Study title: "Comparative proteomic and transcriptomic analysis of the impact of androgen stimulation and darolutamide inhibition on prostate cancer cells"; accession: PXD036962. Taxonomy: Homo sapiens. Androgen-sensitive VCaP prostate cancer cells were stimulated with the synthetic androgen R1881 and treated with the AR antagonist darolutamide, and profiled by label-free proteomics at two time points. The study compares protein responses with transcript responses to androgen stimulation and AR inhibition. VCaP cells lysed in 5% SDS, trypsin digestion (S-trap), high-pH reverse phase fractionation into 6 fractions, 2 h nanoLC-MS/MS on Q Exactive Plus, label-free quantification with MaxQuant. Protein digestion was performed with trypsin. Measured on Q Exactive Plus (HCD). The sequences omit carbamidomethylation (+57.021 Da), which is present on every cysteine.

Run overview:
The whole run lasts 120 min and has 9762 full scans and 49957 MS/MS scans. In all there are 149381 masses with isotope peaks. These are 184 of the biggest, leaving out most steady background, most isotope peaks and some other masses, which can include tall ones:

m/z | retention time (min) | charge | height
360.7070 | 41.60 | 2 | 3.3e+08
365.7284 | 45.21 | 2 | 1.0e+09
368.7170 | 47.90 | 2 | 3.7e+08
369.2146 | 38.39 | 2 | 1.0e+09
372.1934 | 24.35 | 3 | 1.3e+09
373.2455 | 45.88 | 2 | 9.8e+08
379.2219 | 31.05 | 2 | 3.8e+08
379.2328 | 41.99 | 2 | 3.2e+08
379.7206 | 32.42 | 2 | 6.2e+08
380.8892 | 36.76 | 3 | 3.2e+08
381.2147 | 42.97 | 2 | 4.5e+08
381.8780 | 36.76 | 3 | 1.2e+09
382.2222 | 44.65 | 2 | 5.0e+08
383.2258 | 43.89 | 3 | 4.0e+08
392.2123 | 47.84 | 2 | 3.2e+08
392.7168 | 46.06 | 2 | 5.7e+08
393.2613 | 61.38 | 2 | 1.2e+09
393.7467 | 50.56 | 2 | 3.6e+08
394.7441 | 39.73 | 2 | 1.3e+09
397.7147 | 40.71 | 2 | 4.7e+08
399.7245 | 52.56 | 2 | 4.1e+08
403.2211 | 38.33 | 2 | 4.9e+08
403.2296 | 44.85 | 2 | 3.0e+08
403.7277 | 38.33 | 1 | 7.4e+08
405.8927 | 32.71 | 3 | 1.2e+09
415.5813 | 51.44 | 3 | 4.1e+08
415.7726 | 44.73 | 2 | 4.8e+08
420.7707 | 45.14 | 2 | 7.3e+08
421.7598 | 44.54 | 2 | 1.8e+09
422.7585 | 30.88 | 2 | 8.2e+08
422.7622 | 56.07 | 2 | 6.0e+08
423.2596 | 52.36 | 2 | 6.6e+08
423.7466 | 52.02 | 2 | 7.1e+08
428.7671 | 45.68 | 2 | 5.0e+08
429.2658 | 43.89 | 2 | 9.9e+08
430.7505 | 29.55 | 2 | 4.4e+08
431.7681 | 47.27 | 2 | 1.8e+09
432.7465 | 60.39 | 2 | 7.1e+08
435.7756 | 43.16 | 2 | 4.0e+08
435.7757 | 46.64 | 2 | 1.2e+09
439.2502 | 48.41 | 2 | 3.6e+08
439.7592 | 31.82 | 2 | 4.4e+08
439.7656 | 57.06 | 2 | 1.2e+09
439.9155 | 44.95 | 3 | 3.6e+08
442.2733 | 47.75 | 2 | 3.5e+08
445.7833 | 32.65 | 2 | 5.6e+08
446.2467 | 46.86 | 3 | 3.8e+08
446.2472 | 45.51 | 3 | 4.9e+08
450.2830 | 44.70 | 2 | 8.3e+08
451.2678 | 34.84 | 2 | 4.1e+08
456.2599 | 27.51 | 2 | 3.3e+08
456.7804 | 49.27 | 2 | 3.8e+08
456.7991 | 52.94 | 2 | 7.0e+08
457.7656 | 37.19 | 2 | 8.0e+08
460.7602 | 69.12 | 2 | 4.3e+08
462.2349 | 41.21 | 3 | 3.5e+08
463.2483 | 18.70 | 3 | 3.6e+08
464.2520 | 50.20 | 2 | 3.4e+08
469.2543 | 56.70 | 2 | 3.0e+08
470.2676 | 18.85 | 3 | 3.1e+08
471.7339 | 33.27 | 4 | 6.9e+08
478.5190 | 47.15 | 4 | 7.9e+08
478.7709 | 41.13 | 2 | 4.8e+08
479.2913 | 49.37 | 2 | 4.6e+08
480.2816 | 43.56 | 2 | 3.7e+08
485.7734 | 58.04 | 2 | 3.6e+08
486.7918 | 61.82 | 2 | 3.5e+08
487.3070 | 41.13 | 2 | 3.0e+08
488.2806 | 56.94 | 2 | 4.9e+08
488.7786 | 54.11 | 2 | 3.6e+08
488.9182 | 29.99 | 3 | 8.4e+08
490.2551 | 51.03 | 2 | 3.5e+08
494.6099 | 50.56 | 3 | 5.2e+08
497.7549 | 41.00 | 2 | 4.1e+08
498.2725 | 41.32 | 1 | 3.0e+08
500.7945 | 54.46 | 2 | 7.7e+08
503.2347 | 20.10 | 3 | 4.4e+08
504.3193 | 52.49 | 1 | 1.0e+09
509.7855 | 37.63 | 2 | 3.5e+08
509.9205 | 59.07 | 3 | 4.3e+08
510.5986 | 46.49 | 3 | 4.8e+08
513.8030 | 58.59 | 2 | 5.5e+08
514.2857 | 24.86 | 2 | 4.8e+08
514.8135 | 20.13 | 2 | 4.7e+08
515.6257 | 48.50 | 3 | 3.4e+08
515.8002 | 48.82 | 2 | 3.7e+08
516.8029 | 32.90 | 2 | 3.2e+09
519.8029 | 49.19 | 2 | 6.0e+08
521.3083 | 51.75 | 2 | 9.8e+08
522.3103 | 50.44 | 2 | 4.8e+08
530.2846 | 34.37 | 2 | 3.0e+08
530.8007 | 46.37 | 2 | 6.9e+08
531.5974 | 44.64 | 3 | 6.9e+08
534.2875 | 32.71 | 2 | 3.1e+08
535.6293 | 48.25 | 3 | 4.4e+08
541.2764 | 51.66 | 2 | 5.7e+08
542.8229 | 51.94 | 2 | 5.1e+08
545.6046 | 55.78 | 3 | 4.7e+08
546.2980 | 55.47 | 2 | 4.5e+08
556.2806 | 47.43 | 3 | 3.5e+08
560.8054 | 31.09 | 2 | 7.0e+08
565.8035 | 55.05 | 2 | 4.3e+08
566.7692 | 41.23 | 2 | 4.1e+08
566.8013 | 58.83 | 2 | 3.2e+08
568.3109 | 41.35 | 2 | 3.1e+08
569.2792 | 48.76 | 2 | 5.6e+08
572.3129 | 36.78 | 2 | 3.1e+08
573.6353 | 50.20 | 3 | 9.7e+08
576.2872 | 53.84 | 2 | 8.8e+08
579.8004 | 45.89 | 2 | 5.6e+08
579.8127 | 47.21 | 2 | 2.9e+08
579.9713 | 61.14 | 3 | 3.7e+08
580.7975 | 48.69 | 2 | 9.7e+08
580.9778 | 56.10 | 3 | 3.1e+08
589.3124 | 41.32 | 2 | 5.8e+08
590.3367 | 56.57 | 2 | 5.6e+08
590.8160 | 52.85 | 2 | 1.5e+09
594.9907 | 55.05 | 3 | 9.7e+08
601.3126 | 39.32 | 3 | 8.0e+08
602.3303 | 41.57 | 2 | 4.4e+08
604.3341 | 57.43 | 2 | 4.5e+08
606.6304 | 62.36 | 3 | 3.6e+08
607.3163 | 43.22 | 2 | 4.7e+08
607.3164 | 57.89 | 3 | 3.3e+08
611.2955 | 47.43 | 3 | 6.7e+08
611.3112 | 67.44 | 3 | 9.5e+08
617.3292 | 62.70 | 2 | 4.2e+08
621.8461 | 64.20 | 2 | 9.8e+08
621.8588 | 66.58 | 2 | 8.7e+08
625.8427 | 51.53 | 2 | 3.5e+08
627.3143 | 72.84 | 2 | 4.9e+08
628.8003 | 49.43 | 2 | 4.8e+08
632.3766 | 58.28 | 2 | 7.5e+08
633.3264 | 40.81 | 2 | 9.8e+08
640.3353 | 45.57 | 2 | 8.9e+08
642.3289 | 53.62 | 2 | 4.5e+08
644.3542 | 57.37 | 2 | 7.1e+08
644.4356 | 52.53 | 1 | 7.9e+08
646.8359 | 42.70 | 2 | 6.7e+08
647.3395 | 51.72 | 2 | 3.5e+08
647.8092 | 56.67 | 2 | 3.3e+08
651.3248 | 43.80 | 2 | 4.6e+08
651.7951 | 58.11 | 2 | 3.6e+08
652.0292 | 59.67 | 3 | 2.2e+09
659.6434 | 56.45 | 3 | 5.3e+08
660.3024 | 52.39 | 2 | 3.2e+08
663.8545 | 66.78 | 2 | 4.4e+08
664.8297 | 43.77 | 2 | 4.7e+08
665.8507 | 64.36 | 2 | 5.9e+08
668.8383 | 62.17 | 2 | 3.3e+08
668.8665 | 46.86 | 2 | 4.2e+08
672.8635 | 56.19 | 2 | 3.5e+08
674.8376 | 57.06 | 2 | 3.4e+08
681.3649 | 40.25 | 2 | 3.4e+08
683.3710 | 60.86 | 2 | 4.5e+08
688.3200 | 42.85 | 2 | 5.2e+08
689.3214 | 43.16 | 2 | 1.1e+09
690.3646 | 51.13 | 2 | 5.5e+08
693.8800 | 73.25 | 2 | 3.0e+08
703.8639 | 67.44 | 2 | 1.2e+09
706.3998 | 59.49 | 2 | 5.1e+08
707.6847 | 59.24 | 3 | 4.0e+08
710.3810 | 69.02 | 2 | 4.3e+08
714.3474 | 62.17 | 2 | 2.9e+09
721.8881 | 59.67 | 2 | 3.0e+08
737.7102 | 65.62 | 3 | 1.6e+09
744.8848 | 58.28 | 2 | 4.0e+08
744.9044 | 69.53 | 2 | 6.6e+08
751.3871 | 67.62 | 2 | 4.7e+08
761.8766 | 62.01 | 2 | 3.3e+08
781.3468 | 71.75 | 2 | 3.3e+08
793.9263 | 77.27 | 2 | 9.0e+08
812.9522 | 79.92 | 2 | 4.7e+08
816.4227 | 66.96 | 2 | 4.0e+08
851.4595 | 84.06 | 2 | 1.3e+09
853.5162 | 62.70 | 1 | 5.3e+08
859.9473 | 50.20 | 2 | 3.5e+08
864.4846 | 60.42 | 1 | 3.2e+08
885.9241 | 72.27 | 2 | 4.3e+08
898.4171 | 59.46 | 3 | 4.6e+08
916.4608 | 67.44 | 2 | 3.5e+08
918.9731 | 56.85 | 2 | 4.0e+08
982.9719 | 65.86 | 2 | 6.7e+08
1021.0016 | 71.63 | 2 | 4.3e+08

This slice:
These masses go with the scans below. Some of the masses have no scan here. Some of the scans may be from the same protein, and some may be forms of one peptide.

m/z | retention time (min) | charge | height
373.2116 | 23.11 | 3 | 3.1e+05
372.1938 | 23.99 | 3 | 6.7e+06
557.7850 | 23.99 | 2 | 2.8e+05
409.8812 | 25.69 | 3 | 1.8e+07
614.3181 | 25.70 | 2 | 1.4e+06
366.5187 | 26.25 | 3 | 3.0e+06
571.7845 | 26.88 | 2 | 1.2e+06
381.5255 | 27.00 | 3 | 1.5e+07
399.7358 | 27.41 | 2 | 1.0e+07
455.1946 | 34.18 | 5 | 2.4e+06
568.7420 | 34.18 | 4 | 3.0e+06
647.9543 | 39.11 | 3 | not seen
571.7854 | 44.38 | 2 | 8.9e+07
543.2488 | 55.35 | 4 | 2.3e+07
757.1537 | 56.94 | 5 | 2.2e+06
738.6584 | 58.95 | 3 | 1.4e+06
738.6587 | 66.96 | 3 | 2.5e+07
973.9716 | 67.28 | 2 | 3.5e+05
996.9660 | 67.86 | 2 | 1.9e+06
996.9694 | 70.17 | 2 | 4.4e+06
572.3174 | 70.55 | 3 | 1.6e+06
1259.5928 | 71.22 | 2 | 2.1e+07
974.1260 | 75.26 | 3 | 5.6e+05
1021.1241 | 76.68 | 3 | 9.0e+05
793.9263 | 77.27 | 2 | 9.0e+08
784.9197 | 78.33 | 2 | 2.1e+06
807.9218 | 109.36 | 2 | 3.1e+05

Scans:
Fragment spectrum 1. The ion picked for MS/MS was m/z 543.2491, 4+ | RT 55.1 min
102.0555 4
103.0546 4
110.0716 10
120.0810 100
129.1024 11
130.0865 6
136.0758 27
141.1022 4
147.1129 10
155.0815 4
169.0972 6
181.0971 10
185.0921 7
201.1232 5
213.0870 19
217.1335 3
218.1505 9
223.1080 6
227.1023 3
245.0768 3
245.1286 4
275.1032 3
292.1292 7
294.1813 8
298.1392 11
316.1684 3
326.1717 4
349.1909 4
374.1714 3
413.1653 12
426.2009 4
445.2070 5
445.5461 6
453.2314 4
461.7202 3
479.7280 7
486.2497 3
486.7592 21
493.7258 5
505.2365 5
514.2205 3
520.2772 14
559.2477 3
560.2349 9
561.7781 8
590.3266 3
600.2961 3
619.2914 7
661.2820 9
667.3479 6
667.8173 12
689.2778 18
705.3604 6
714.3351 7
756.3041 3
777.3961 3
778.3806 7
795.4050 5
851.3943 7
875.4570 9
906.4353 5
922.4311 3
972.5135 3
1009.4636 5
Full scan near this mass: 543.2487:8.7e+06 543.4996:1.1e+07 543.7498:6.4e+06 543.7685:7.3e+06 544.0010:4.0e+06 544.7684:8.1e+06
Candidate: FPAEDEFPDLSAHNNHMAK
Confidence: 0.99
From: Creatine kinase B-type (CKB, P12277)
Ions assigned:
y1: 147.1129
y2: 218.1505
y3: 349.1909
y4: 486.2497
y5: 600.2961
y6: 714.3351
y7: 851.3943
y7²⁺: 426.2009
y8: 922.4311
y8²⁺: 461.7202
y9: 1009.4636
y9²⁺: 505.2365
y10²⁺: 561.7781
y11²⁺: 619.2914
y12²⁺: 667.8173
y12³⁺: 445.5461
b2: 245.1286
b3: 316.1684
b4: 445.2070
b5: 560.2349
b6: 689.2778
y1-H2O: 129.1024
y1-NH3: 130.0865
y2-NH3: 201.1232
a2: 217.1335
a6: 661.2820
internal PA-CO: 141.1022
internal PA: 169.0972
internal PD-CO: 185.0921
internal PD: 213.0870
internal ED: 245.0768
internal PAE: 298.1392
internal PDL: 326.1717
internal EFP: 374.1714
internal PAED: 413.1653
imm. E: 102.0555
imm. H: 110.0716
imm. F: 120.0810

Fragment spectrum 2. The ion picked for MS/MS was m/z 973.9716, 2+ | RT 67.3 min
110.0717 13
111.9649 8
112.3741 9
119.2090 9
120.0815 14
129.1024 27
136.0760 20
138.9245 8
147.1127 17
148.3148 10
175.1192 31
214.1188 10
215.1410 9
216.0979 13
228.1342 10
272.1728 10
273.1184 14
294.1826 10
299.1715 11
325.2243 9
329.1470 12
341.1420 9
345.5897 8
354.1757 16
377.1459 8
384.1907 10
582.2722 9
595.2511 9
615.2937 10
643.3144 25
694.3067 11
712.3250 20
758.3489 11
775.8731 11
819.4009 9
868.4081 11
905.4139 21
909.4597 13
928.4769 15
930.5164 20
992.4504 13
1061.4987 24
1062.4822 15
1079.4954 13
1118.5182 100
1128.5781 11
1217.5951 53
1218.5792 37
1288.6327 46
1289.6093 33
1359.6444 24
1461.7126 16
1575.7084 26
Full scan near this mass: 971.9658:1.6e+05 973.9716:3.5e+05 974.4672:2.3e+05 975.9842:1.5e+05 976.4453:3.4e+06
Candidate: GTGGVDTAAVGGVFDVSNAD(-18.01)R
Confidence: 0.75
Lower-ranked matches: GTGGVDTAAVGGVFDVS(-18.01)NADR 0.10
The site of the modification is ambiguous.
From: Creatine kinase B-type (CKB, P12277)
Ions assigned, taking the likeliest candidate:
y1: 175.1192
y6: 643.3144
y7: 758.3489
y8: 905.4139
y10: 1061.4987
y11: 1118.5182
y12: 1217.5951
y13: 1288.6327
y14: 1359.6444
y16: 1575.7084
b3: 216.0979
b4: 273.1184
b5-H2O: 354.1757
b9-H2O: 712.3250
b11-H2O: 868.4081
internal GGV: 214.1188
internal AVG: 228.1342
internal AAVG: 299.1715
internal GGVD: 329.1470
imm. F: 120.0815

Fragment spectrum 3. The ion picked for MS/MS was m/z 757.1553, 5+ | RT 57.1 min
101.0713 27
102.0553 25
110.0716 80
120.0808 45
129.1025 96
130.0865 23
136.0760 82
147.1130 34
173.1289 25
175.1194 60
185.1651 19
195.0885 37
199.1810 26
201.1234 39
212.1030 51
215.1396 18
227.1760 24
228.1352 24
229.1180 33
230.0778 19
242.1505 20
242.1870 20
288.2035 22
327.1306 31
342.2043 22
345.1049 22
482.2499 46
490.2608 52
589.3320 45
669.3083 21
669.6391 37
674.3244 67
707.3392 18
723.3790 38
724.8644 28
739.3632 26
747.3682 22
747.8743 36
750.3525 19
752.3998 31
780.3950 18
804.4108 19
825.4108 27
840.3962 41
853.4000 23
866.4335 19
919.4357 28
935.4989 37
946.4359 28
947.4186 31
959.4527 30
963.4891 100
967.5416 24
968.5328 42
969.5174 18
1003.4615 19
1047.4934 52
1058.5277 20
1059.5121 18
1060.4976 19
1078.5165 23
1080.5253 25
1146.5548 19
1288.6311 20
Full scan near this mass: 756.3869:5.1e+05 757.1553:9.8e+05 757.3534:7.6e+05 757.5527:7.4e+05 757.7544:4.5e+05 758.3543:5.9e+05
Candidate: HGGYKPSDEHKTDLNPDNLQGGDDLDPNYVLS(+27.99)SR
Confidence: 0.20
Lower-ranked matches: HGGYKPSDEHKTDLNPDNLQGGDDLDPNYVLSS(+27.99)R 0.20
The site of the modification is ambiguous.
From: Creatine kinase B-type (CKB, P12277), if the peptide is right
Ions assigned, taking the likeliest candidate:
y1: 175.1194
y4: 490.2608
y5: 589.3320
y6: 752.3998
y7: 866.4335
y8: 963.4891
y8²⁺: 482.2499
y9: 1078.5165
b2: 195.0885
b12²⁺: 669.3083
b15²⁺: 840.3962
b17²⁺: 946.4359
b18²⁺: 1003.4615
y9-H2O: 1060.4976
y11-H2O: 1288.6311
internal GGD: 230.0778
internal NPD: 327.1306
internal GGDD: 345.1049
imm. Q: 101.0713
imm. E: 102.0553
imm. H: 110.0716
imm. Y: 136.0760

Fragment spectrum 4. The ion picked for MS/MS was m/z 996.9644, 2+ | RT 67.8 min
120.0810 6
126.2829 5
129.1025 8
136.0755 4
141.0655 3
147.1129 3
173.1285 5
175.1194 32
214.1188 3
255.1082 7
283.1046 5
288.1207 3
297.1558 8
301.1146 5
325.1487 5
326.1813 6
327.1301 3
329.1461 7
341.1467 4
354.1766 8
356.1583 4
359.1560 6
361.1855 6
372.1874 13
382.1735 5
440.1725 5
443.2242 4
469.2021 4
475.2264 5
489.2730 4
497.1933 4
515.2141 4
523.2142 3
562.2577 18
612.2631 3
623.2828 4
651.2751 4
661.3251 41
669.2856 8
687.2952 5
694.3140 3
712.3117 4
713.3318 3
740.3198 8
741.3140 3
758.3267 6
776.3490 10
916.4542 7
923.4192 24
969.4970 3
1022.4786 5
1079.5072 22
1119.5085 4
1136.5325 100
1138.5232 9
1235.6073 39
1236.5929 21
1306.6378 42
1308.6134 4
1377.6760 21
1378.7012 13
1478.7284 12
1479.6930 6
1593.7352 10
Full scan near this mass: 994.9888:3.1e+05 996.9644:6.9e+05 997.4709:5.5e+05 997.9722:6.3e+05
Candidate: GT(+27.99)GGVDTAAVGGVFDVSNADR
Confidence: 0.15
Lower-ranked matches: (+27.99)-GTGGVDTAAVGGVFDVSNADR 0.10
The site of the modification is ambiguous.
From: Creatine kinase B-type (CKB, P12277), if the peptide is right
Ions assigned, taking the likeliest candidate:
y1: 175.1194
y3: 361.1855
y4: 475.2264
y5: 562.2577
y6: 661.3251
y7: 776.3490
y8: 923.4192
y9: 1022.4786
y10: 1079.5072
y11: 1136.5325
y12: 1235.6073
y13: 1306.6378
y14: 1377.6760
y15: 1478.7284
y16: 1593.7352
b4: 301.1146
b6: 515.2141
b8: 687.2952
b9: 758.3267
y11-NH3: 1119.5085
b4-H2O: 283.1046
b5-H2O: 382.1735
b6-H2O: 497.1933
b8-H2O: 669.2856
b9-H2O: 740.3198
internal GGV: 214.1188
internal DTA: 288.1207
internal GGVD: 329.1461
internal DTAA: 359.1560
internal VSNA: 372.1874
imm. F: 120.0810

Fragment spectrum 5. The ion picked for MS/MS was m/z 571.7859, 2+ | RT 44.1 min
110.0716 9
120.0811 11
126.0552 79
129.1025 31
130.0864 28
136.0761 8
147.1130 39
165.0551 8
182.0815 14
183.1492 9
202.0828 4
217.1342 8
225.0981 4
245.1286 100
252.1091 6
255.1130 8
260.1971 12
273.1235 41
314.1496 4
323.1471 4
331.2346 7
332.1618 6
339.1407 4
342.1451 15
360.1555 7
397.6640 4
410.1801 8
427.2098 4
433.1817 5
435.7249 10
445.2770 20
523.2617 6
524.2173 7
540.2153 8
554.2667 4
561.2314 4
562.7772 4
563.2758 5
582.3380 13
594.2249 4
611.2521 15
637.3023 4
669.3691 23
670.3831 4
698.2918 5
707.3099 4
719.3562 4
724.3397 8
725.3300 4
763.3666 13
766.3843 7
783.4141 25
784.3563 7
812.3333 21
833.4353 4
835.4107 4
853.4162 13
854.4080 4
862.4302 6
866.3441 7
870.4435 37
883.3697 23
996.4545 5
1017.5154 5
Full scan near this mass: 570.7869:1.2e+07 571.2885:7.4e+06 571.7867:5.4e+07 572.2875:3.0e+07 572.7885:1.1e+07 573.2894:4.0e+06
Candidate: (+27.99)-PFSNSHNALK
Confidence: 0.75
From: Creatine kinase B-type (CKB, P12277), if the peptide is right
Ions assigned:
y1: 147.1130
y2: 260.1971
y3: 331.2346
y4: 445.2770
y5: 582.3380
y6: 669.3691
y7: 783.4141
y8: 870.4435
y8²⁺: 435.7249
y9: 1017.5154
b1: 126.0552
b2: 273.1235
b3: 360.1555
b5: 561.2314
b6: 698.2918
b7: 812.3333
b8: 883.3697
b9: 996.4545
y1-H2O: 129.1025
y1-NH3: 130.0864
y7-NH3: 766.3843
y8-NH3: 853.4162
y8-NH3²⁺: 427.2098
b2-H2O: 255.1130
b3-H2O: 342.1451
b7-H2O²⁺: 397.6640
b8-NH3: 866.3441
b8-H2O²⁺: 433.1817
a2: 245.1286
a3: 332.1618
p-H2O²⁺: 562.7772
p-NH3²⁺: 563.2758
internal SN: 202.0828
internal SH: 225.0981
internal HN: 252.1091
internal HNA: 323.1471
internal NSH: 339.1407
internal SHNA: 410.1801
imm. H: 110.0716
imm. F: 120.0811

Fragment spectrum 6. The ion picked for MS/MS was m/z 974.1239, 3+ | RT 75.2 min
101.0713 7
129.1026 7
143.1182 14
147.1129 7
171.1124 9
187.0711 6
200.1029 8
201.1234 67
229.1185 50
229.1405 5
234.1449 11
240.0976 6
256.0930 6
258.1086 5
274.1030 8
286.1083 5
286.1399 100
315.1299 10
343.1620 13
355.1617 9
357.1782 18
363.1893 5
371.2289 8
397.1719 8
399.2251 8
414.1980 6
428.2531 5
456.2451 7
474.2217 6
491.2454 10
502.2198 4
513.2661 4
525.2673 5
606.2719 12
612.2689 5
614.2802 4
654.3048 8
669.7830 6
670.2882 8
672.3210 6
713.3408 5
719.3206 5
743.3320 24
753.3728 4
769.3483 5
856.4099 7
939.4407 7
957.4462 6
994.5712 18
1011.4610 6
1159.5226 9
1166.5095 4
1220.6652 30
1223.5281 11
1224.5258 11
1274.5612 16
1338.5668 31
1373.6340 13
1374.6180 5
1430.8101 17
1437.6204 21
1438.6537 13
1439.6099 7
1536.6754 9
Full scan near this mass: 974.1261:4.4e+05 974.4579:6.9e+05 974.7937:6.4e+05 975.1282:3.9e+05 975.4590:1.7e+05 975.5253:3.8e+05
Candidate: DLGLGDTVEGLDAQVVN(+0.98)GYM(+15.99)IHDQESK
Confidence: 0.98
From: Squalene monooxygenase (SQLE, Q14534)
Ions assigned:
y1: 147.1129
y2: 234.1449
y3: 363.1893
y4: 491.2454
y5: 606.2719
y6: 743.3320
y7: 856.4099
y8²⁺: 502.2198
y9: 1166.5095
y10: 1223.5281
y10²⁺: 612.2689
y11: 1338.5668
y11²⁺: 669.7830
y12: 1437.6204
y12²⁺: 719.3206
y13: 1536.6754
b2: 229.1185
b3: 286.1399
b4: 399.2251
b5: 456.2451
b7: 672.3210
b10: 957.4462
y1-H2O: 129.1026
y4-NH3: 474.2217
y11-CH4SO: 1274.5612
y12-CH4SO: 1373.6340
y22-NH3²⁺: 1224.5258
b7-H2O: 654.3048
b8-H2O: 753.3728
b10-H2O: 939.4407
a2: 201.1234
a4: 371.2289
a5: 428.2531
internal LG-CO: 143.1182
internal LG: 171.1124
internal EG: 187.0711
internal AQ: 200.1029
internal QE-H2O: 240.0976
internal GDT-H2O: 256.0930
internal QE: 258.1086
internal GDT: 274.1030
internal DAQ: 315.1299
internal GLGD: 343.1620
internal GLDA: 357.1782
internal DAQV: 414.1980
imm. Q: 101.0713
y11²⁺+i: 670.2882

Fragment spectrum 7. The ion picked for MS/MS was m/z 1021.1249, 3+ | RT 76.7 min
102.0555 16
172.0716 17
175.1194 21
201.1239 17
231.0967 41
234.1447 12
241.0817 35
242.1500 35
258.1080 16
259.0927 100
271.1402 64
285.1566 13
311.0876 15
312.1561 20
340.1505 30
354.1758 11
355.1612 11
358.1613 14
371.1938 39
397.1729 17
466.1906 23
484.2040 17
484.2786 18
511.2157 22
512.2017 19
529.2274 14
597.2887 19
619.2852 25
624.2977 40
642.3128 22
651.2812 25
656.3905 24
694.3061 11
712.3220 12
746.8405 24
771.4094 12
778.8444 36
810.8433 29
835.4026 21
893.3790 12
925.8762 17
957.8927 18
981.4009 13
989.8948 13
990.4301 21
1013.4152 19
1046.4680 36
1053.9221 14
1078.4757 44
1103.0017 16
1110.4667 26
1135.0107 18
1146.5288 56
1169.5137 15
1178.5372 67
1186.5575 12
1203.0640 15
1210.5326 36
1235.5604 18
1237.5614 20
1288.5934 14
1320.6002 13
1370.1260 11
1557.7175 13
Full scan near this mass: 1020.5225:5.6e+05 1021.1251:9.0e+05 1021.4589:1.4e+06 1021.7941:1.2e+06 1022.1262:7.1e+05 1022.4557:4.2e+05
Candidate: EEVGNISILQENDFGDFGM(+15.99)DDREIM(+15.99)R
Confidence: 0.90
From: Double-strand-break repair protein rad21 homolog (RAD21, O60216)
Ions assigned:
y1: 175.1194
y6: 835.4026
y10²⁺: 651.2812
y13²⁺: 810.8433
y16²⁺: 989.8948
y17²⁺: 1053.9221
y18²⁺: 1110.4667
y20²⁺: 1210.5326
b2: 259.0927
b3: 358.1613
b5: 529.2274
b6: 642.3128
y6-CH4SO: 771.4094
y10-CH4SO: 1237.5614
y10-CH4SO²⁺: 619.2852
y13-CH4SO²⁺: 778.8444
y16-NH3²⁺: 981.4009
y18-CH4SO²⁺: 1078.4757
y20-CH4SO²⁺: 1178.5372
b2-H2O: 241.0817
b3-H2O: 340.1505
b4-H2O: 397.1729
b5-H2O: 511.2157
b5-NH3: 512.2017
b6-H2O: 624.2977
b7-NH3: 712.3220
a1: 102.0555
a2: 231.0967
internal VGN: 271.1402
internal GNI: 285.1566
internal LQE: 371.1938
internal ILQE: 484.2786

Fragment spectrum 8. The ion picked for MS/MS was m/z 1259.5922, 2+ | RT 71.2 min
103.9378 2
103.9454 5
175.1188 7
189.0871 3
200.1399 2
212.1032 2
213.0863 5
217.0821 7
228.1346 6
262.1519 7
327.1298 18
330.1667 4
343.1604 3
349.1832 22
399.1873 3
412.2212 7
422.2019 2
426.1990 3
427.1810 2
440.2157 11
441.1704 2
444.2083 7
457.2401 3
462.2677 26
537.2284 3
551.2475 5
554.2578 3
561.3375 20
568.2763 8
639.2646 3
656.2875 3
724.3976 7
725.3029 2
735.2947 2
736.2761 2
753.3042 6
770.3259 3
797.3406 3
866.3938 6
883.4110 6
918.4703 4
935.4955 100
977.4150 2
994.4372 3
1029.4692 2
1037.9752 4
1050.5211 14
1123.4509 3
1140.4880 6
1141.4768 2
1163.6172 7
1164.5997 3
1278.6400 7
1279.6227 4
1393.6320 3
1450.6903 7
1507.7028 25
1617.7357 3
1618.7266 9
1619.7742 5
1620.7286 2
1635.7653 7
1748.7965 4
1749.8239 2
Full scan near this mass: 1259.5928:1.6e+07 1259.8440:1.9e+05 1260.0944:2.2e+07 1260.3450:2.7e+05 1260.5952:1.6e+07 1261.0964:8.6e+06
Candidate: TDLNPDNLQGGDDLDPNYVLSSR
Confidence: 0.99
From: Creatine kinase B-type (CKB, P12277)
Ions assigned:
y1: 175.1188
y2: 262.1519
y3: 349.1832
y4: 462.2677
y5: 561.3375
y6: 724.3976
y8: 935.4955
y9: 1050.5211
y10: 1163.6172
y11: 1278.6400
y13: 1450.6903
y14: 1507.7028
y15: 1635.7653
y19²⁺: 1037.9752
b2: 217.0821
b3: 330.1667
b4: 444.2083
b6: 656.2875
b7: 770.3259
b8: 883.4110
y8-NH3: 918.4703
y15-H2O: 1617.7357
y15-NH3: 1618.7266
y19-NH3²⁺: 1029.4692
b4-H2O: 426.1990
b4-NH3: 427.1810
b6-NH3: 639.2646
b7-NH3: 753.3042
b8-NH3: 866.3938
b9-NH3: 994.4372
a2: 189.0871
internal LN-CO: 200.1399
internal NP: 212.1032
internal PD: 213.0863
internal LN: 228.1346
internal NPD: 327.1298
internal DLN: 343.1604
internal DLNP: 440.2157
internal NPDN: 441.1704
internal PDNLQ: 568.2763

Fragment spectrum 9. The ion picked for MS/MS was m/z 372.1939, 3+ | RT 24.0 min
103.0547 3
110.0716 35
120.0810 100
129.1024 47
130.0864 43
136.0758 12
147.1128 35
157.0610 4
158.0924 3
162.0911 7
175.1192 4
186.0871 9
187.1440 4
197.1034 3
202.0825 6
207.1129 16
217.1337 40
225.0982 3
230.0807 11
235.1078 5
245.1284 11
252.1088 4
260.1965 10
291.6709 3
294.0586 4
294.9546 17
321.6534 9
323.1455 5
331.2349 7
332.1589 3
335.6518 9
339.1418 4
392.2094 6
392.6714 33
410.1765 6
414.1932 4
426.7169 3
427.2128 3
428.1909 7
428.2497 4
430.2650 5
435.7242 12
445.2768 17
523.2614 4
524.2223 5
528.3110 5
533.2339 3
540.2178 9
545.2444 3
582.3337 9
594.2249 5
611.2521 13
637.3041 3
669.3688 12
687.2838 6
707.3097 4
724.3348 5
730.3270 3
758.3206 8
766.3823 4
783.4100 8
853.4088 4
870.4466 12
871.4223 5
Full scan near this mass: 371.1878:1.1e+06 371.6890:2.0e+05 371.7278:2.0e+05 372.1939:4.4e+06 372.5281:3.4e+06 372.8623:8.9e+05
Candidate: PFSNSHNALK
Confidence: 0.99
From: Creatine kinase B-type (CKB, P12277)
Ions assigned:
y1: 147.1128
y2: 260.1965
y3: 331.2349
y4: 445.2768
y5: 582.3337
y5²⁺: 291.6709
y6: 669.3688
y7: 783.4100
y7²⁺: 392.2094
y8: 870.4466
y8²⁺: 435.7242
b2: 245.1284
b3: 332.1589
b5: 533.2339
b6²⁺: 335.6518
b7²⁺: 392.6714
b8²⁺: 428.1909
y1-H2O: 129.1024
y1-NH3: 130.0864
y4-NH3: 428.2497
y7-NH3: 766.3823
y8-NH3: 853.4088
y8-H2O²⁺: 426.7169
y8-NH3²⁺: 427.2128
a2: 217.1337
internal NA-CO: 158.0924
internal NA: 186.0871
internal SH-CO: 197.1034
internal SN: 202.0825
internal FS-CO: 207.1129
internal SH: 225.0982
internal FS: 235.1078
internal HN: 252.1088
internal HNA: 323.1455
internal NSH: 339.1418
internal SHNA: 410.1765
imm. H: 110.0716
imm. F: 120.0810

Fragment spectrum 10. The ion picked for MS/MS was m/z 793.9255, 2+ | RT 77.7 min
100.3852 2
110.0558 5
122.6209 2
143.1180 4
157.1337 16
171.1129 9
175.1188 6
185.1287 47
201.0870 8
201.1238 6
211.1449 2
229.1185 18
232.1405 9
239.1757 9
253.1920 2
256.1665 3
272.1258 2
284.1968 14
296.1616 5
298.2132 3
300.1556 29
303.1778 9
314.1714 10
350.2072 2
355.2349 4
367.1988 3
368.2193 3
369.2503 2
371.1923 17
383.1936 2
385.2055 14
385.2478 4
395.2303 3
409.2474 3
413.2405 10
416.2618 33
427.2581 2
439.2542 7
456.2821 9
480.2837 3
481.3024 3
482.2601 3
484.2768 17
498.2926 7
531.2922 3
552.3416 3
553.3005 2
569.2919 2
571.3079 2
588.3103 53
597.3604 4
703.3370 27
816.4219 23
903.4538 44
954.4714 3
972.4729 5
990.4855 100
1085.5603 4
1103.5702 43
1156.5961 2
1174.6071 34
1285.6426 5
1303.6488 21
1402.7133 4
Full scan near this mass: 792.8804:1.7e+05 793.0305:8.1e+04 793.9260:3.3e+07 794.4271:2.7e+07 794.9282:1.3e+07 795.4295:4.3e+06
Candidate: LAVEALSSLDGDLAGR
Confidence: 0.99
From: Creatine kinase B-type (CKB, P12277)
Ions assigned:
y1: 175.1188
y2: 232.1405
y3: 303.1778
y4: 416.2618
y5: 531.2922
y6: 588.3103
y7: 703.3370
y8: 816.4219
y9: 903.4538
y10: 990.4855
y11: 1103.5702
y12: 1174.6071
y13: 1303.6488
y14: 1402.7133
b2: 185.1287
b3: 284.1968
b4: 413.2405
b5: 484.2768
b6: 597.3604
y10-H2O: 972.4729
y11-H2O: 1085.5603
y12-H2O: 1156.5961
y13-H2O: 1285.6426
b4-H2O: 395.2303
a2: 157.1337
a4: 385.2478
a5: 456.2821
internal AV-CO: 143.1180
internal AV: 171.1129
internal EA: 201.0870
internal LS: 201.1238
internal VE: 229.1185
internal EAL-H2O: 296.1616
internal AVE: 300.1556
internal EAL: 314.1714
internal AVEA: 371.1923

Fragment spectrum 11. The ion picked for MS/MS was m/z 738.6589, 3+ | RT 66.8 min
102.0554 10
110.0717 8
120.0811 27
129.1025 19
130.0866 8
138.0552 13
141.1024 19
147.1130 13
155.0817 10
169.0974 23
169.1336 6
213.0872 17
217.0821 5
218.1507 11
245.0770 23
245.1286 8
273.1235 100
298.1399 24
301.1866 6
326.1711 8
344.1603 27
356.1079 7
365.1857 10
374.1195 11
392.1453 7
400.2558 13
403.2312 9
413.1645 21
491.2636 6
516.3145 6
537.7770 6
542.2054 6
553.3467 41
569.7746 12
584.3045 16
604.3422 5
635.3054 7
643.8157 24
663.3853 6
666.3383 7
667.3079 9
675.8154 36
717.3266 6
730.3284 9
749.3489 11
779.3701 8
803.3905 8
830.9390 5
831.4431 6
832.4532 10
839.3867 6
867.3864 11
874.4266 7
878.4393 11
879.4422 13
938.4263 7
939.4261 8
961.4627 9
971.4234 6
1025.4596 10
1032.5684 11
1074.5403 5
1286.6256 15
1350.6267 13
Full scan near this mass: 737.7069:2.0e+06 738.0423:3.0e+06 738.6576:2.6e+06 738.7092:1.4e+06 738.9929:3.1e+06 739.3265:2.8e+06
Candidate: (+27.99)-FPAEDEFPDLSAHNNHM(+15.99)AK
Confidence: 0.80
From: Creatine kinase B-type (CKB, P12277), if the peptide is right
Ions assigned:
y1: 147.1130
y2: 218.1507
y3: 365.1857
y6: 730.3284
y7: 867.3864
y8: 938.4263
y9: 1025.4596
y10²⁺: 569.7746
y12: 1350.6267
y12²⁺: 675.8154
y13²⁺: 749.3489
y17²⁺: 971.4234
b2: 273.1235
b3: 344.1603
y1-H2O: 129.1025
y1-NH3: 130.0866
y3-CH4SO: 301.1866
y7-CH4SO: 803.3905
y8-CH4SO: 874.4266
y9-CH4SO: 961.4627
y10-CH4SO: 1074.5403
y10-CH4SO²⁺: 537.7770
y12-CH4SO: 1286.6256
y12-CH4SO²⁺: 643.8157
y12-NH3²⁺: 667.3079
y17-CH4SO²⁺: 939.4261
a2: 245.1286
p-CH4SO³⁺: 717.3266
internal PAE: 298.1399
internal PDL: 326.1711
internal EDE-H2O: 356.1079
internal EDE: 374.1195
internal DEF: 392.1453
internal PAED: 413.1645
internal PAEDE: 542.2054
imm. E: 102.0554
imm. H: 110.0717
imm. F: 120.0811

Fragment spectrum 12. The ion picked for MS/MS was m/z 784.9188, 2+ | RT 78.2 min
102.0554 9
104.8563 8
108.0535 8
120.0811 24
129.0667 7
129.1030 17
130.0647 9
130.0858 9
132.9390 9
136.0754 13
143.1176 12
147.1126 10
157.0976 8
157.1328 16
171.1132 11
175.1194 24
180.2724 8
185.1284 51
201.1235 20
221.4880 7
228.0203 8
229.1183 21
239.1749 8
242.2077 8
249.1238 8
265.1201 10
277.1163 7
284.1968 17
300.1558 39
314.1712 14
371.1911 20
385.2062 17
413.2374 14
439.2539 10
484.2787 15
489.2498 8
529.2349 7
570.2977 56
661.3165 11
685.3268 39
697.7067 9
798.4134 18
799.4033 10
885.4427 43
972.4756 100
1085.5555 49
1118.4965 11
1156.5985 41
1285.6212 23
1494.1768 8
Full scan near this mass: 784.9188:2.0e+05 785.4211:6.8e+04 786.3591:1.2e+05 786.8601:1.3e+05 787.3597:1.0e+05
Against scan 10, this peptide measures about 18.01 Da lighter. Shared peaks include that scan's b2, b3, b4, b5 and y1. Shifted by that mass: that scan's y6 to 570.2977, y7 to 685.3268, y8 to 798.4134, y9 to 885.4427, y10 to 972.4756.
Candidate: LAVEALSSLDGD(-18.01)LAGR
Confidence: 0.80
From: Creatine kinase B-type (CKB, P12277), if the peptide is right
Ions assigned:
y1: 175.1194
y6: 570.2977
y7: 685.3268
y8: 798.4134
y9: 885.4427
y10: 972.4756
y11: 1085.5555
y12: 1156.5985
y13: 1285.6212
b2: 185.1284
b3: 284.1968
b4: 413.2374
b5: 484.2787
a2: 157.1328
internal AG: 129.0667
internal AV-CO: 143.1176
internal AV: 171.1132
internal LS: 201.1235
internal VE: 229.1183
internal AVE: 300.1558
internal EAL: 314.1712
internal AVEA: 371.1911
imm. E: 102.0554

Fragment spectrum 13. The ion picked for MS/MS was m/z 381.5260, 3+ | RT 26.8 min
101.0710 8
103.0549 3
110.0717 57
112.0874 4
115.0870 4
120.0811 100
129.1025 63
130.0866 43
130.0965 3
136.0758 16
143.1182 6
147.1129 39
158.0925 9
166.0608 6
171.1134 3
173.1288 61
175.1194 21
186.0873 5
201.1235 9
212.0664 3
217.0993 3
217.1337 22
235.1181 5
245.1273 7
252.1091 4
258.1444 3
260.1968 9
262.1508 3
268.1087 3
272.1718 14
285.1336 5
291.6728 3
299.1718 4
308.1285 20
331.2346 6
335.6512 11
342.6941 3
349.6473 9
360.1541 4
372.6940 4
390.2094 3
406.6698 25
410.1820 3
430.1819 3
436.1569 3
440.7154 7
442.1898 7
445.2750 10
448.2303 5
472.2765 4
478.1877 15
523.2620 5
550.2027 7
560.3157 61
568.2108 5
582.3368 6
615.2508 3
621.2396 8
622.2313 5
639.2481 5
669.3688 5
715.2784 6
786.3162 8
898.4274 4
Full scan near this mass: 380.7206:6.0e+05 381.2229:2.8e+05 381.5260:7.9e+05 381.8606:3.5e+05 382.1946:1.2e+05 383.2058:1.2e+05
Compared with scan 9, this peptide measures about 28.00 Da heavier. The peaks in common include that scan's b2, y1, y2, y3, y4, y5, y5²⁺ and y6. Moved by the same mass, divided by the ion's charge: scan 9's b3 to 360.1541, b6²⁺ to 349.6473, b7²⁺ to 406.6698, b8²⁺ to 442.1898, y8 to 898.4274.
Candidate: PFS(+27.99)NSHNALK
Confidence: 0.80
Lower-ranked matches: (+27.99)-PFSNSHNALK 0.10
The site of the modification is ambiguous.
From: Creatine kinase B-type (CKB, P12277)
Ions assigned, taking the likeliest candidate:
y1: 147.1129
y2: 260.1968
y3: 331.2346
y4: 445.2750
y5: 582.3368
y5²⁺: 291.6728
y6: 669.3688
y8: 898.4274
y9²⁺: 523.2620
b2: 245.1273
b3: 360.1541
b6²⁺: 349.6473
b7²⁺: 406.6698
b8²⁺: 442.1898
y1-H2O: 129.1025
y1-NH3: 130.0866
y8-H2O²⁺: 440.7154
a2: 217.1337
internal NA-CO: 158.0925
internal NA: 186.0873
internal HN: 252.1091
internal NAL: 299.1718
imm. H: 110.0717
imm. F: 120.0811

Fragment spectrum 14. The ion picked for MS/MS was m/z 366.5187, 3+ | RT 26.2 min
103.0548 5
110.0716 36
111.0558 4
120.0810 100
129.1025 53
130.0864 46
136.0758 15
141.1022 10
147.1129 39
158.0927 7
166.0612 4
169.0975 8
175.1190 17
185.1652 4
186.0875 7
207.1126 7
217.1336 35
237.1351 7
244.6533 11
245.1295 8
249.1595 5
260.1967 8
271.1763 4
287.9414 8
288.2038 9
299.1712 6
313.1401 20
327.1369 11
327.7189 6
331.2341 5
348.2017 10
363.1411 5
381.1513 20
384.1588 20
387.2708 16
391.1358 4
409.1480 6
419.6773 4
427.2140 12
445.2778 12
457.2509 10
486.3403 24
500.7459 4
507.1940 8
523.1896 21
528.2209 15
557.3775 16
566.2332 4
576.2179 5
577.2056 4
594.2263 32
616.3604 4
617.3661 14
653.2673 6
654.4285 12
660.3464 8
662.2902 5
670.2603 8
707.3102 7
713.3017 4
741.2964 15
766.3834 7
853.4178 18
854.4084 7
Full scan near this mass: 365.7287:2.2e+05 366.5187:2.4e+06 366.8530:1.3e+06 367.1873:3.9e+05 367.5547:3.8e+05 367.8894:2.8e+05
Relative to scan 9, this peptide measures about 17.03 Da lighter. Recurring here: scan 9's b2, y1, y2, y3 and y4. Shifted by that mass, divided by the ion's charge: that scan's b6²⁺ to 327.1369, b7²⁺ to 384.1588, b8²⁺ to 419.6773, y7 to 766.3834, y8 to 853.4178.
Candidate: PFSN(-17.03)SHNALK
Confidence: 0.70
From: Creatine kinase B-type (CKB, P12277), if the peptide is right
Ions assigned:
y1: 147.1129
y2: 260.1967
y3: 331.2341
y4: 445.2778
y7: 766.3834
y8: 853.4178
y8²⁺: 427.2140
y9²⁺: 500.7459
b2: 245.1295
b6: 653.2673
b6²⁺: 327.1369
b7²⁺: 384.1588
b8²⁺: 419.6773
y1-H2O: 129.1025
y1-NH3: 130.0864
a2: 217.1336
internal NA-CO: 158.0927
internal NA: 186.0875
internal NAL: 299.1712
internal SN(-17.03)SH: 409.1480
imm. H: 110.0716
imm. F: 120.0810

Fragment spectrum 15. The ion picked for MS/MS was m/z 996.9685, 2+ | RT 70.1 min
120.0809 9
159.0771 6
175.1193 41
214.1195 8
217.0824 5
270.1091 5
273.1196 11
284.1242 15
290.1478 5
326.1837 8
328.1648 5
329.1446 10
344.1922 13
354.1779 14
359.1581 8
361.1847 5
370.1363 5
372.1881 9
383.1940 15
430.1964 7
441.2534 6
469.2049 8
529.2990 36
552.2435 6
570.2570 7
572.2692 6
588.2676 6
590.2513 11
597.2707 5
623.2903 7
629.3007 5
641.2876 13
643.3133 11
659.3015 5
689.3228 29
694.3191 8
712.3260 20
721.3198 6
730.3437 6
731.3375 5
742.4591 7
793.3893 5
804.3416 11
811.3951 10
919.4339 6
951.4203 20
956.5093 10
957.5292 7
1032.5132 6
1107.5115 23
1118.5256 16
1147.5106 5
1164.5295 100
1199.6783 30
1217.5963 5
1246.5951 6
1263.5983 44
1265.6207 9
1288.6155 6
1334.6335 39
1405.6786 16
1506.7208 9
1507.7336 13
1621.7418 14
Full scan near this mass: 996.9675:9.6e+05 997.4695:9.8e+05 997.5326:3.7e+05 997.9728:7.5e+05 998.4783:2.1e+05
Candidate: GTGGVDTAAVGGVFDVS(+27.99)NADR
Confidence: 0.85
From: Creatine kinase B-type (CKB, P12277)
Ions assigned:
y1: 175.1193
y2: 290.1478
y3: 361.1847
y5: 590.2513
y6: 689.3228
y7: 804.3416
y8: 951.4203
y10: 1107.5115
y11: 1164.5295
y12: 1263.5983
y13: 1334.6335
y14: 1405.6786
y15: 1506.7208
y16: 1621.7418
b2: 159.0771
b4: 273.1196
b5: 372.1881
b7: 588.2676
b8: 659.3015
b9: 730.3437
y11-NH3: 1147.5106
y12-H2O²⁺: 623.2903
b5-H2O: 354.1779
b6-H2O: 469.2049
b7-H2O: 570.2570
b8-H2O: 641.2876
b9-H2O: 712.3260
b10-H2O: 811.3951
a5: 344.1922
internal GGV: 214.1195
internal DT: 217.0824
internal VS(+27.99)N: 329.1446
internal DTAA: 359.1581
imm. F: 120.0809
y15+i: 1507.7336

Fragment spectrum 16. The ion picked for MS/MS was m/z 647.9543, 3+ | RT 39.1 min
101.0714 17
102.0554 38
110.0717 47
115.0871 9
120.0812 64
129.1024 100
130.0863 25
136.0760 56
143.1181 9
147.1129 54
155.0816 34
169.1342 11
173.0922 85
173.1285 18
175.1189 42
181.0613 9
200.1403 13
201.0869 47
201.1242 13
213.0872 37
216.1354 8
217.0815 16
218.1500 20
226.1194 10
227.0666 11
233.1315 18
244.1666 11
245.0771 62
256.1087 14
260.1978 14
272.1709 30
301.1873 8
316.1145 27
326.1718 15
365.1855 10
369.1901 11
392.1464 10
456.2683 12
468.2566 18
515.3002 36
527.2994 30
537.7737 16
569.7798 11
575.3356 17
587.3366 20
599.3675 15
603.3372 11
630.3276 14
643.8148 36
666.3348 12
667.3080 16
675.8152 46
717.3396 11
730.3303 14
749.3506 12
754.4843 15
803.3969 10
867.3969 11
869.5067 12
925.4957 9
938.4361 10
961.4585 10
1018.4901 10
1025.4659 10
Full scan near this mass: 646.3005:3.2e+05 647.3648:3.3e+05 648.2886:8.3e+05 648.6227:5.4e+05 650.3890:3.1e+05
Candidate: AEDEFPDLSAHNNHM(+15.99)AK
Confidence: 0.99
From: Creatine kinase B-type (CKB, P12277)
Ions assigned:
y1: 147.1129
y2: 218.1500
y3: 365.1855
y6: 730.3303
y7: 867.3969
y8: 938.4361
y9: 1025.4659
y10²⁺: 569.7798
y12²⁺: 675.8152
y13²⁺: 749.3506
b2: 201.0869
b3: 316.1145
y1-H2O: 129.1024
y1-NH3: 130.0863
y2-H2O: 200.1403
y2-NH3: 201.1242
y3-CH4SO: 301.1873
y6-CH4SO: 666.3348
y7-CH4SO: 803.3969
y9-CH4SO: 961.4585
y10-CH4SO²⁺: 537.7737
y12-CH4SO²⁺: 643.8148
y12-NH3²⁺: 667.3080
a2: 173.0922
internal PDL: 326.1718
internal DEF: 392.1464
imm. E: 102.0554
imm. H: 110.0717
imm. F: 120.0812

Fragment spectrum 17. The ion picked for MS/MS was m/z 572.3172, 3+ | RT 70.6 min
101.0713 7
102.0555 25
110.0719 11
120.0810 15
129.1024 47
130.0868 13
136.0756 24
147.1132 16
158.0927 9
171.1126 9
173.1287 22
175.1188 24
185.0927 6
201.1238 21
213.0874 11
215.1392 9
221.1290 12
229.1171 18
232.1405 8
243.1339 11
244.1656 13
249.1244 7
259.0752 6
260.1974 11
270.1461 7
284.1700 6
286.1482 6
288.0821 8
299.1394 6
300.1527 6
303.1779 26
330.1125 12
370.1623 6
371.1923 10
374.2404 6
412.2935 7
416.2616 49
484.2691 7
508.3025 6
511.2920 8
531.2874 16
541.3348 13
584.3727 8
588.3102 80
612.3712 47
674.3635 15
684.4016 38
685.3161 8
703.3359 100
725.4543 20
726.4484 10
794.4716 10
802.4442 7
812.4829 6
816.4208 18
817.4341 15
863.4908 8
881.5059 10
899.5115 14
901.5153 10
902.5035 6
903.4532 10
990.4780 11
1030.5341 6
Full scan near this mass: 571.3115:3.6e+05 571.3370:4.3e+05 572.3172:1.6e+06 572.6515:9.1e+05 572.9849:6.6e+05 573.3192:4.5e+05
Compared with scan 10, the neutral mass is about 128.09 Da heavier. Shared peaks include scan 10's y3, y4, y5, y6, y7, y8, y9 and y10. Shifted by that mass: scan 10's b3 to 412.2935 (b4 here), b4 to 541.3348 (b5 here), b5 to 612.3712 (b6 here), b6 to 725.4543 (b7 here).
Candidate: KLAVEALSSLDGDLAGR
Confidence: 0.99
From: Creatine kinase B-type (CKB, P12277)
Ions assigned:
y1: 175.1188
y2: 232.1405
y3: 303.1779
y4: 416.2616
y5: 531.2874
y6: 588.3102
y7: 703.3359
y8: 816.4208
y9: 903.4532
y10: 990.4780
b4: 412.2935
b5: 541.3348
b6: 612.3712
b7: 725.4543
b8: 812.4829
b9: 899.5115
y1-NH3: 158.0927
y3-NH3: 286.1482
b8-H2O: 794.4716
b9-H2O: 881.5059
a6: 584.3727
internal AV: 171.1126
internal LS-CO: 173.1287
internal LS: 201.1238
internal VE: 229.1171
internal DGD: 288.0821
internal AVE: 300.1527
internal AVEA: 371.1923
imm. E: 102.0555

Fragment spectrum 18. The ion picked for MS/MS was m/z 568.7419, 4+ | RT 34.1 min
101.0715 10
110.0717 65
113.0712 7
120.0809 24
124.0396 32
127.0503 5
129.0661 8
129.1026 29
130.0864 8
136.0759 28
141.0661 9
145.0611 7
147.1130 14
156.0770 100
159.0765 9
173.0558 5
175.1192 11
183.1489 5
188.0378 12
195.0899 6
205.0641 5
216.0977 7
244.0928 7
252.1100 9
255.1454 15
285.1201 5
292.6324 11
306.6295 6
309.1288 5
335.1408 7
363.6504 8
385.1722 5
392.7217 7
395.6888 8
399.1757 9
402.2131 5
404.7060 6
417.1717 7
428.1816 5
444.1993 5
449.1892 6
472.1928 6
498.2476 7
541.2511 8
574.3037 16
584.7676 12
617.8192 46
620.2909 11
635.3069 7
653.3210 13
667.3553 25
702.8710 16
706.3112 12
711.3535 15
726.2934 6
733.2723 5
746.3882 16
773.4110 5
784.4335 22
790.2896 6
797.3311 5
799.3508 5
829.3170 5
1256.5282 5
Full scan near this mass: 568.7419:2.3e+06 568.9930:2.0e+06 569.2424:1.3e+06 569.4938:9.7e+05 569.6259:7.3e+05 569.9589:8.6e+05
Candidate: GM(+15.99)GGHGYGGAGDASSGFHGGHFVH
Confidence: 0.99
From: Heterogeneous nuclear ribonucleoprotein H3 (HNRNPH3, P31942)
Ions assigned:
y1: 156.0770
y2: 255.1454
y3: 402.2131
y6: 653.3210
y7²⁺: 395.6888
y10²⁺: 541.2511
y11²⁺: 584.7676
y12²⁺: 620.2909
y14²⁺: 706.3112
b2: 205.0641
b8: 733.2723
b9: 790.2896
b2-CH4SO: 141.0661
b6-CH4SO: 449.1892
b9-CH4SO: 726.2934
b10-CH4SO: 797.3311
internal AGD: 244.0928
internal GGH: 252.1100
internal GGHG: 309.1288
internal GFHG: 399.1757
imm. H: 110.0717
imm. F: 120.0809
imm. Y: 136.0759

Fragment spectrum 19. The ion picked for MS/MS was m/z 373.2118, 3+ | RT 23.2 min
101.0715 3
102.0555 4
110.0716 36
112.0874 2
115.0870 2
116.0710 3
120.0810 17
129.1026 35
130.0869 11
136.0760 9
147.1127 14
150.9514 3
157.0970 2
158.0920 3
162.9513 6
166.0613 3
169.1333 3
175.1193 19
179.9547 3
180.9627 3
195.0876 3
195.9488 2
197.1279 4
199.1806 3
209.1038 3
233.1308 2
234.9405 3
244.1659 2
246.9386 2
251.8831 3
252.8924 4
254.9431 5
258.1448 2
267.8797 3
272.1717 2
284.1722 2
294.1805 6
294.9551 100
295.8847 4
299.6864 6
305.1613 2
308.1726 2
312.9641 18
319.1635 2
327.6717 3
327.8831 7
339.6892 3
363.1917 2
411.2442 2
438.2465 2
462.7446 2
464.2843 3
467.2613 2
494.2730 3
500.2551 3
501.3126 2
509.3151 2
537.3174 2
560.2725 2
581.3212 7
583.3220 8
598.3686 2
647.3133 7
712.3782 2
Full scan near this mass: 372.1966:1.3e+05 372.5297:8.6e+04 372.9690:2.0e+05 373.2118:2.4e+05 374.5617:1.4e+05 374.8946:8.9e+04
Candidate: KM(+15.99)IQHAVFK
Confidence: 0.95
From: Signal recognition particle subunit SRP54 (SRP54, P61011)
Ions assigned:
y1: 147.1127
y2: 294.1805
y3²⁺: 197.1279
y4: 464.2843
b5²⁺: 327.6717
b6²⁺: 363.1917
y1-H2O: 129.1026
y1-NH3: 130.0869
y6-NH3: 712.3782
b4-NH3: 500.2551
b5-NH3²⁺: 319.1635
internal HAV: 308.1726
imm. Q: 101.0715
imm. H: 110.0716
imm. F: 120.0810

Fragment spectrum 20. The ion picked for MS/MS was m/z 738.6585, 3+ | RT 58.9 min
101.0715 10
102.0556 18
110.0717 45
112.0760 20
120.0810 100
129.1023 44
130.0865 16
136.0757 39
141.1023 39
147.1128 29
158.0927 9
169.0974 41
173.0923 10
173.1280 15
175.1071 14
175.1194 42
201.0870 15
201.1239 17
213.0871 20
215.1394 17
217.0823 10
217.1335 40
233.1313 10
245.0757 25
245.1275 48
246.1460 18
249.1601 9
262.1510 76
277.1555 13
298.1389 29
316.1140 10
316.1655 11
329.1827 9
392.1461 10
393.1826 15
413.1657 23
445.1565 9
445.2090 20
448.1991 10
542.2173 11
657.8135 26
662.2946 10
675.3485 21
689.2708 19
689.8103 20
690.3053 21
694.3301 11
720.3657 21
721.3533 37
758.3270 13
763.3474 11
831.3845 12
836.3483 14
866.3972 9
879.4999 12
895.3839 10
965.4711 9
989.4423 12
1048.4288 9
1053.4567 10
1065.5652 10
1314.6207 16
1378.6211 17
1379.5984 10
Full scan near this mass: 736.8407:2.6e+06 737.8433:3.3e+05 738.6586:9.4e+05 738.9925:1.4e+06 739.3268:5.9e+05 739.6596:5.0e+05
Candidate: none found

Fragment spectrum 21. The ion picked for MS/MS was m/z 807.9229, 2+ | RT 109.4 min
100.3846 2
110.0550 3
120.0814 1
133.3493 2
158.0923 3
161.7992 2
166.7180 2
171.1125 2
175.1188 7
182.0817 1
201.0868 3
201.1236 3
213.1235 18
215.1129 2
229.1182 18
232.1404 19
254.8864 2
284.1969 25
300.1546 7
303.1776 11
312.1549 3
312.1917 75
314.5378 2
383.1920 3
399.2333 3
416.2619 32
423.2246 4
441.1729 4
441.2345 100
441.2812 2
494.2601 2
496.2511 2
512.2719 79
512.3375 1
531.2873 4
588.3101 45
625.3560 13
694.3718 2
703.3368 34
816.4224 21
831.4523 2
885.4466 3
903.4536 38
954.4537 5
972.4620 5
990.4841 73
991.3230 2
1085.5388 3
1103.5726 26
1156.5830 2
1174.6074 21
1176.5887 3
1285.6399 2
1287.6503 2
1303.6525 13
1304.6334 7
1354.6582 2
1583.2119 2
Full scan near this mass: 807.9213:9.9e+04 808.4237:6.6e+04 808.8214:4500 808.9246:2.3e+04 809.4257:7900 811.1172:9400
Compared with scan 10, the neutral mass is about 27.99 Da heavier. The peaks in common include that scan's y6, y7, y8, y9, y10, y11, y12 and y13. Moved by the same mass: scan 10's b2 to 213.1235, b3 to 312.1917, b4 to 441.2345, b5 to 512.2719, b6 to 625.3560.
Candidate: (+27.99)-LAVEALSSLDGDLAGR
Confidence: 0.90
From: Creatine kinase B-type (CKB, P12277)
Ions assigned:
y1: 175.1188
y2: 232.1404
y3: 303.1776
y4: 416.2619
y5: 531.2873
y6: 588.3101
y7: 703.3368
y8: 816.4224
y9: 903.4536
y10: 990.4841
y11: 1103.5726
y12: 1174.6074
y13: 1303.6525
b2: 213.1235
b3: 312.1917
b4: 441.2345
b5: 512.2719
b6: 625.3560
y1-NH3: 158.0923
y2-NH3: 215.1129
y4-NH3: 399.2333
y9-H2O: 885.4466
y13-H2O: 1285.6399
b4-H2O: 423.2246
b5-H2O: 494.2601
b7-H2O: 694.3718
a3: 284.1969
internal AV: 171.1125
internal EA: 201.0868
internal LS: 201.1236
internal VE: 229.1182
internal AVE: 300.1546

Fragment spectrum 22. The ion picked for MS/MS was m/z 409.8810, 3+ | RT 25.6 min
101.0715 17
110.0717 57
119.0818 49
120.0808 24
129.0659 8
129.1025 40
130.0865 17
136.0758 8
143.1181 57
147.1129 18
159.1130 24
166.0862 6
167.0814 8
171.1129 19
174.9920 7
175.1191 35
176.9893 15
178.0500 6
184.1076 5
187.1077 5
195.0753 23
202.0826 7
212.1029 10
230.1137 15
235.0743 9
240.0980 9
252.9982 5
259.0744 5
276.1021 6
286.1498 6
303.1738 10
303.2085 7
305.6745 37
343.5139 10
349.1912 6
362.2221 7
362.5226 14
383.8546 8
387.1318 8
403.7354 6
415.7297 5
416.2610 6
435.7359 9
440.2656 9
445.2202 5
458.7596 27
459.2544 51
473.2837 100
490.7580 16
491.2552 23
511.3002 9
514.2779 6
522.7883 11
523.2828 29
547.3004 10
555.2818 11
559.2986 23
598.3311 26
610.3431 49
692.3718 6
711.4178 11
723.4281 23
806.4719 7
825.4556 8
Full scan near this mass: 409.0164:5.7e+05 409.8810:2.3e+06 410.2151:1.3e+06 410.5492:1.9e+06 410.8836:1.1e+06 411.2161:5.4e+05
Candidate: TQQM(+15.99)LHGLQR
Confidence: 0.99
From: Double-strand-break repair protein rad21 homolog (RAD21, O60216)
Ions assigned:
y1: 175.1191
y2: 303.1738
y3: 416.2610
y4: 473.2837
y5: 610.3431
y5²⁺: 305.6745
y6: 723.4281
y6²⁺: 362.2221
y7²⁺: 435.7359
b2: 230.1137
y2-NH3: 286.1498
y7-CH4SO²⁺: 403.7354
y8-NH3²⁺: 491.2552
y9-NH3²⁺: 555.2818
b2-H2O: 212.1029
imm. Q: 101.0715
imm. H: 110.0717

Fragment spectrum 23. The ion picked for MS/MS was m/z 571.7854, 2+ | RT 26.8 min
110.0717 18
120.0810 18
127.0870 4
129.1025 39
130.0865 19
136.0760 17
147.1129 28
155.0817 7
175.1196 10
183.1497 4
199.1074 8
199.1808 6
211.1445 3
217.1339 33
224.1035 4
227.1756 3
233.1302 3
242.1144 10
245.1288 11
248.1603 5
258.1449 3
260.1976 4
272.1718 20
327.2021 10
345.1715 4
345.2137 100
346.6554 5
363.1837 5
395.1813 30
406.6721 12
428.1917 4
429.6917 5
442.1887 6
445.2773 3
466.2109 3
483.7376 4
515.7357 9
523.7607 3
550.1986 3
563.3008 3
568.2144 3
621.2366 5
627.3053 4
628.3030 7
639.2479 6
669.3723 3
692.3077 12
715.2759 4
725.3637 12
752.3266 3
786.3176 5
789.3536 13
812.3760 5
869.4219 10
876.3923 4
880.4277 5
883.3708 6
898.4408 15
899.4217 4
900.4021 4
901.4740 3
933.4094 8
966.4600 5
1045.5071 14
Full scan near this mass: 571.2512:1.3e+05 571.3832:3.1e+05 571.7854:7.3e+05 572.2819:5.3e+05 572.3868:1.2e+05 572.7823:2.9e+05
Compared with scan 9, the neutral mass is about 28.00 Da heavier. Shared peaks include that scan's b2, y1, y2, y4 and y6. Shifted by that mass, divided by the ion's charge: scan 9's b7²⁺ to 406.6721, b8²⁺ to 442.1887, y8 to 898.4408.
Candidate: PFS(+27.99)NSHNALK
Confidence: 0.70
Lower-ranked matches: PFSNS(+27.99)HNALK 0.15
The site of the modification is ambiguous.
From: Creatine kinase B-type (CKB, P12277)
Ions assigned, taking the likeliest candidate:
y1: 147.1129
y2: 260.1976
y4: 445.2773
y6: 669.3723
y8: 898.4408
y9: 1045.5071
b2: 245.1288
b7²⁺: 406.6721
b8: 883.3708
b8²⁺: 442.1887
y1-H2O: 129.1025
y1-NH3: 130.0865
y8-H2O: 880.4277
a2: 217.1339
imm. H: 110.0717
imm. F: 120.0810

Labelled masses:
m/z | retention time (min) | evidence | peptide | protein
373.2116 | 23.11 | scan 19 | KM(+15.99)IQHAVFK | SRP54
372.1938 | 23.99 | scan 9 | PFSNSHNALK | CKB
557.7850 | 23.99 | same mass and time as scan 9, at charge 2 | PFSNSHNALK | CKB
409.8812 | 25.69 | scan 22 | TQQM(+15.99)LHGLQR | RAD21
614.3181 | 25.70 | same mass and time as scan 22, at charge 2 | TQQM(+15.99)LHGLQR | RAD21
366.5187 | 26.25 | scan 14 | PFSN(-17.03)SHNALK (uncertain) | CKB, if the peptide is right
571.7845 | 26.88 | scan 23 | PFS(+27.99)NSHNALK (site uncertain) | CKB
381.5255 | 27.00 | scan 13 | PFS(+27.99)NSHNALK (site uncertain) | CKB
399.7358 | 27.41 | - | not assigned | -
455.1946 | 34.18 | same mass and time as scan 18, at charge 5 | GM(+15.99)GGHGYGGAGDASSGFHGGHFVH | HNRNPH3
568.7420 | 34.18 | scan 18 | GM(+15.99)GGHGYGGAGDASSGFHGGHFVH | HNRNPH3
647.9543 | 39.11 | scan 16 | AEDEFPDLSAHNNHM(+15.99)AK | CKB
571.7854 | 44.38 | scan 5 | (+27.99)-PFSNSHNALK (uncertain) | CKB, if the peptide is right
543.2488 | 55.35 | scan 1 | FPAEDEFPDLSAHNNHMAK | CKB
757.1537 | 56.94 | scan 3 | HGGYKPSDEHKTDLNPDNLQGGDDLDPNYVLS(+27.99)SR (only a guess) | CKB, if the peptide is right
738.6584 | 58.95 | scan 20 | not assigned | -
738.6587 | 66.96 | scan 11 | (+27.99)-FPAEDEFPDLSAHNNHM(+15.99)AK (uncertain) | CKB, if the peptide is right
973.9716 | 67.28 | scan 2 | GTGGVDTAAVGGVFDVSNAD(-18.01)R (site uncertain) | CKB
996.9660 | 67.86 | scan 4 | GT(+27.99)GGVDTAAVGGVFDVSNADR (only a guess) | CKB, if the peptide is right
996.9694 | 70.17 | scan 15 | GTGGVDTAAVGGVFDVS(+27.99)NADR | CKB
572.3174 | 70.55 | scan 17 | KLAVEALSSLDGDLAGR | CKB
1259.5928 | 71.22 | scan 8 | TDLNPDNLQGGDDLDPNYVLSSR | CKB
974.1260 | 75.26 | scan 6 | DLGLGDTVEGLDAQVVN(+0.98)GYM(+15.99)IHDQESK | SQLE
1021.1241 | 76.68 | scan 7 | EEVGNISILQENDFGDFGM(+15.99)DDREIM(+15.99)R | RAD21
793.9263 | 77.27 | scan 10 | LAVEALSSLDGDLAGR | CKB
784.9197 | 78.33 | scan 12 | LAVEALSSLDGD(-18.01)LAGR (uncertain) | CKB, if the peptide is right
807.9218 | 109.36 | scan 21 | (+27.99)-LAVEALSSLDGDLAGR | CKB

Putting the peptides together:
- Scans 1, 2, 8, 9, 10, 13, 15, 16, 17, 21 and 23: 7 peptides of Creatine kinase B-type (CKB, P12277). These scans cover residues 2-11, 14-32, 108-130, 156-172 and 321-341 of its 381 residues. Scans 3, 4, 5, 11, 12 and 14 may belong here too.
- Scans 7 and 22: 2 peptides of Double-strand-break repair protein rad21 homolog (RAD21, O60216). These scans cover residues 147-172 and 560-569 of its 631 residues.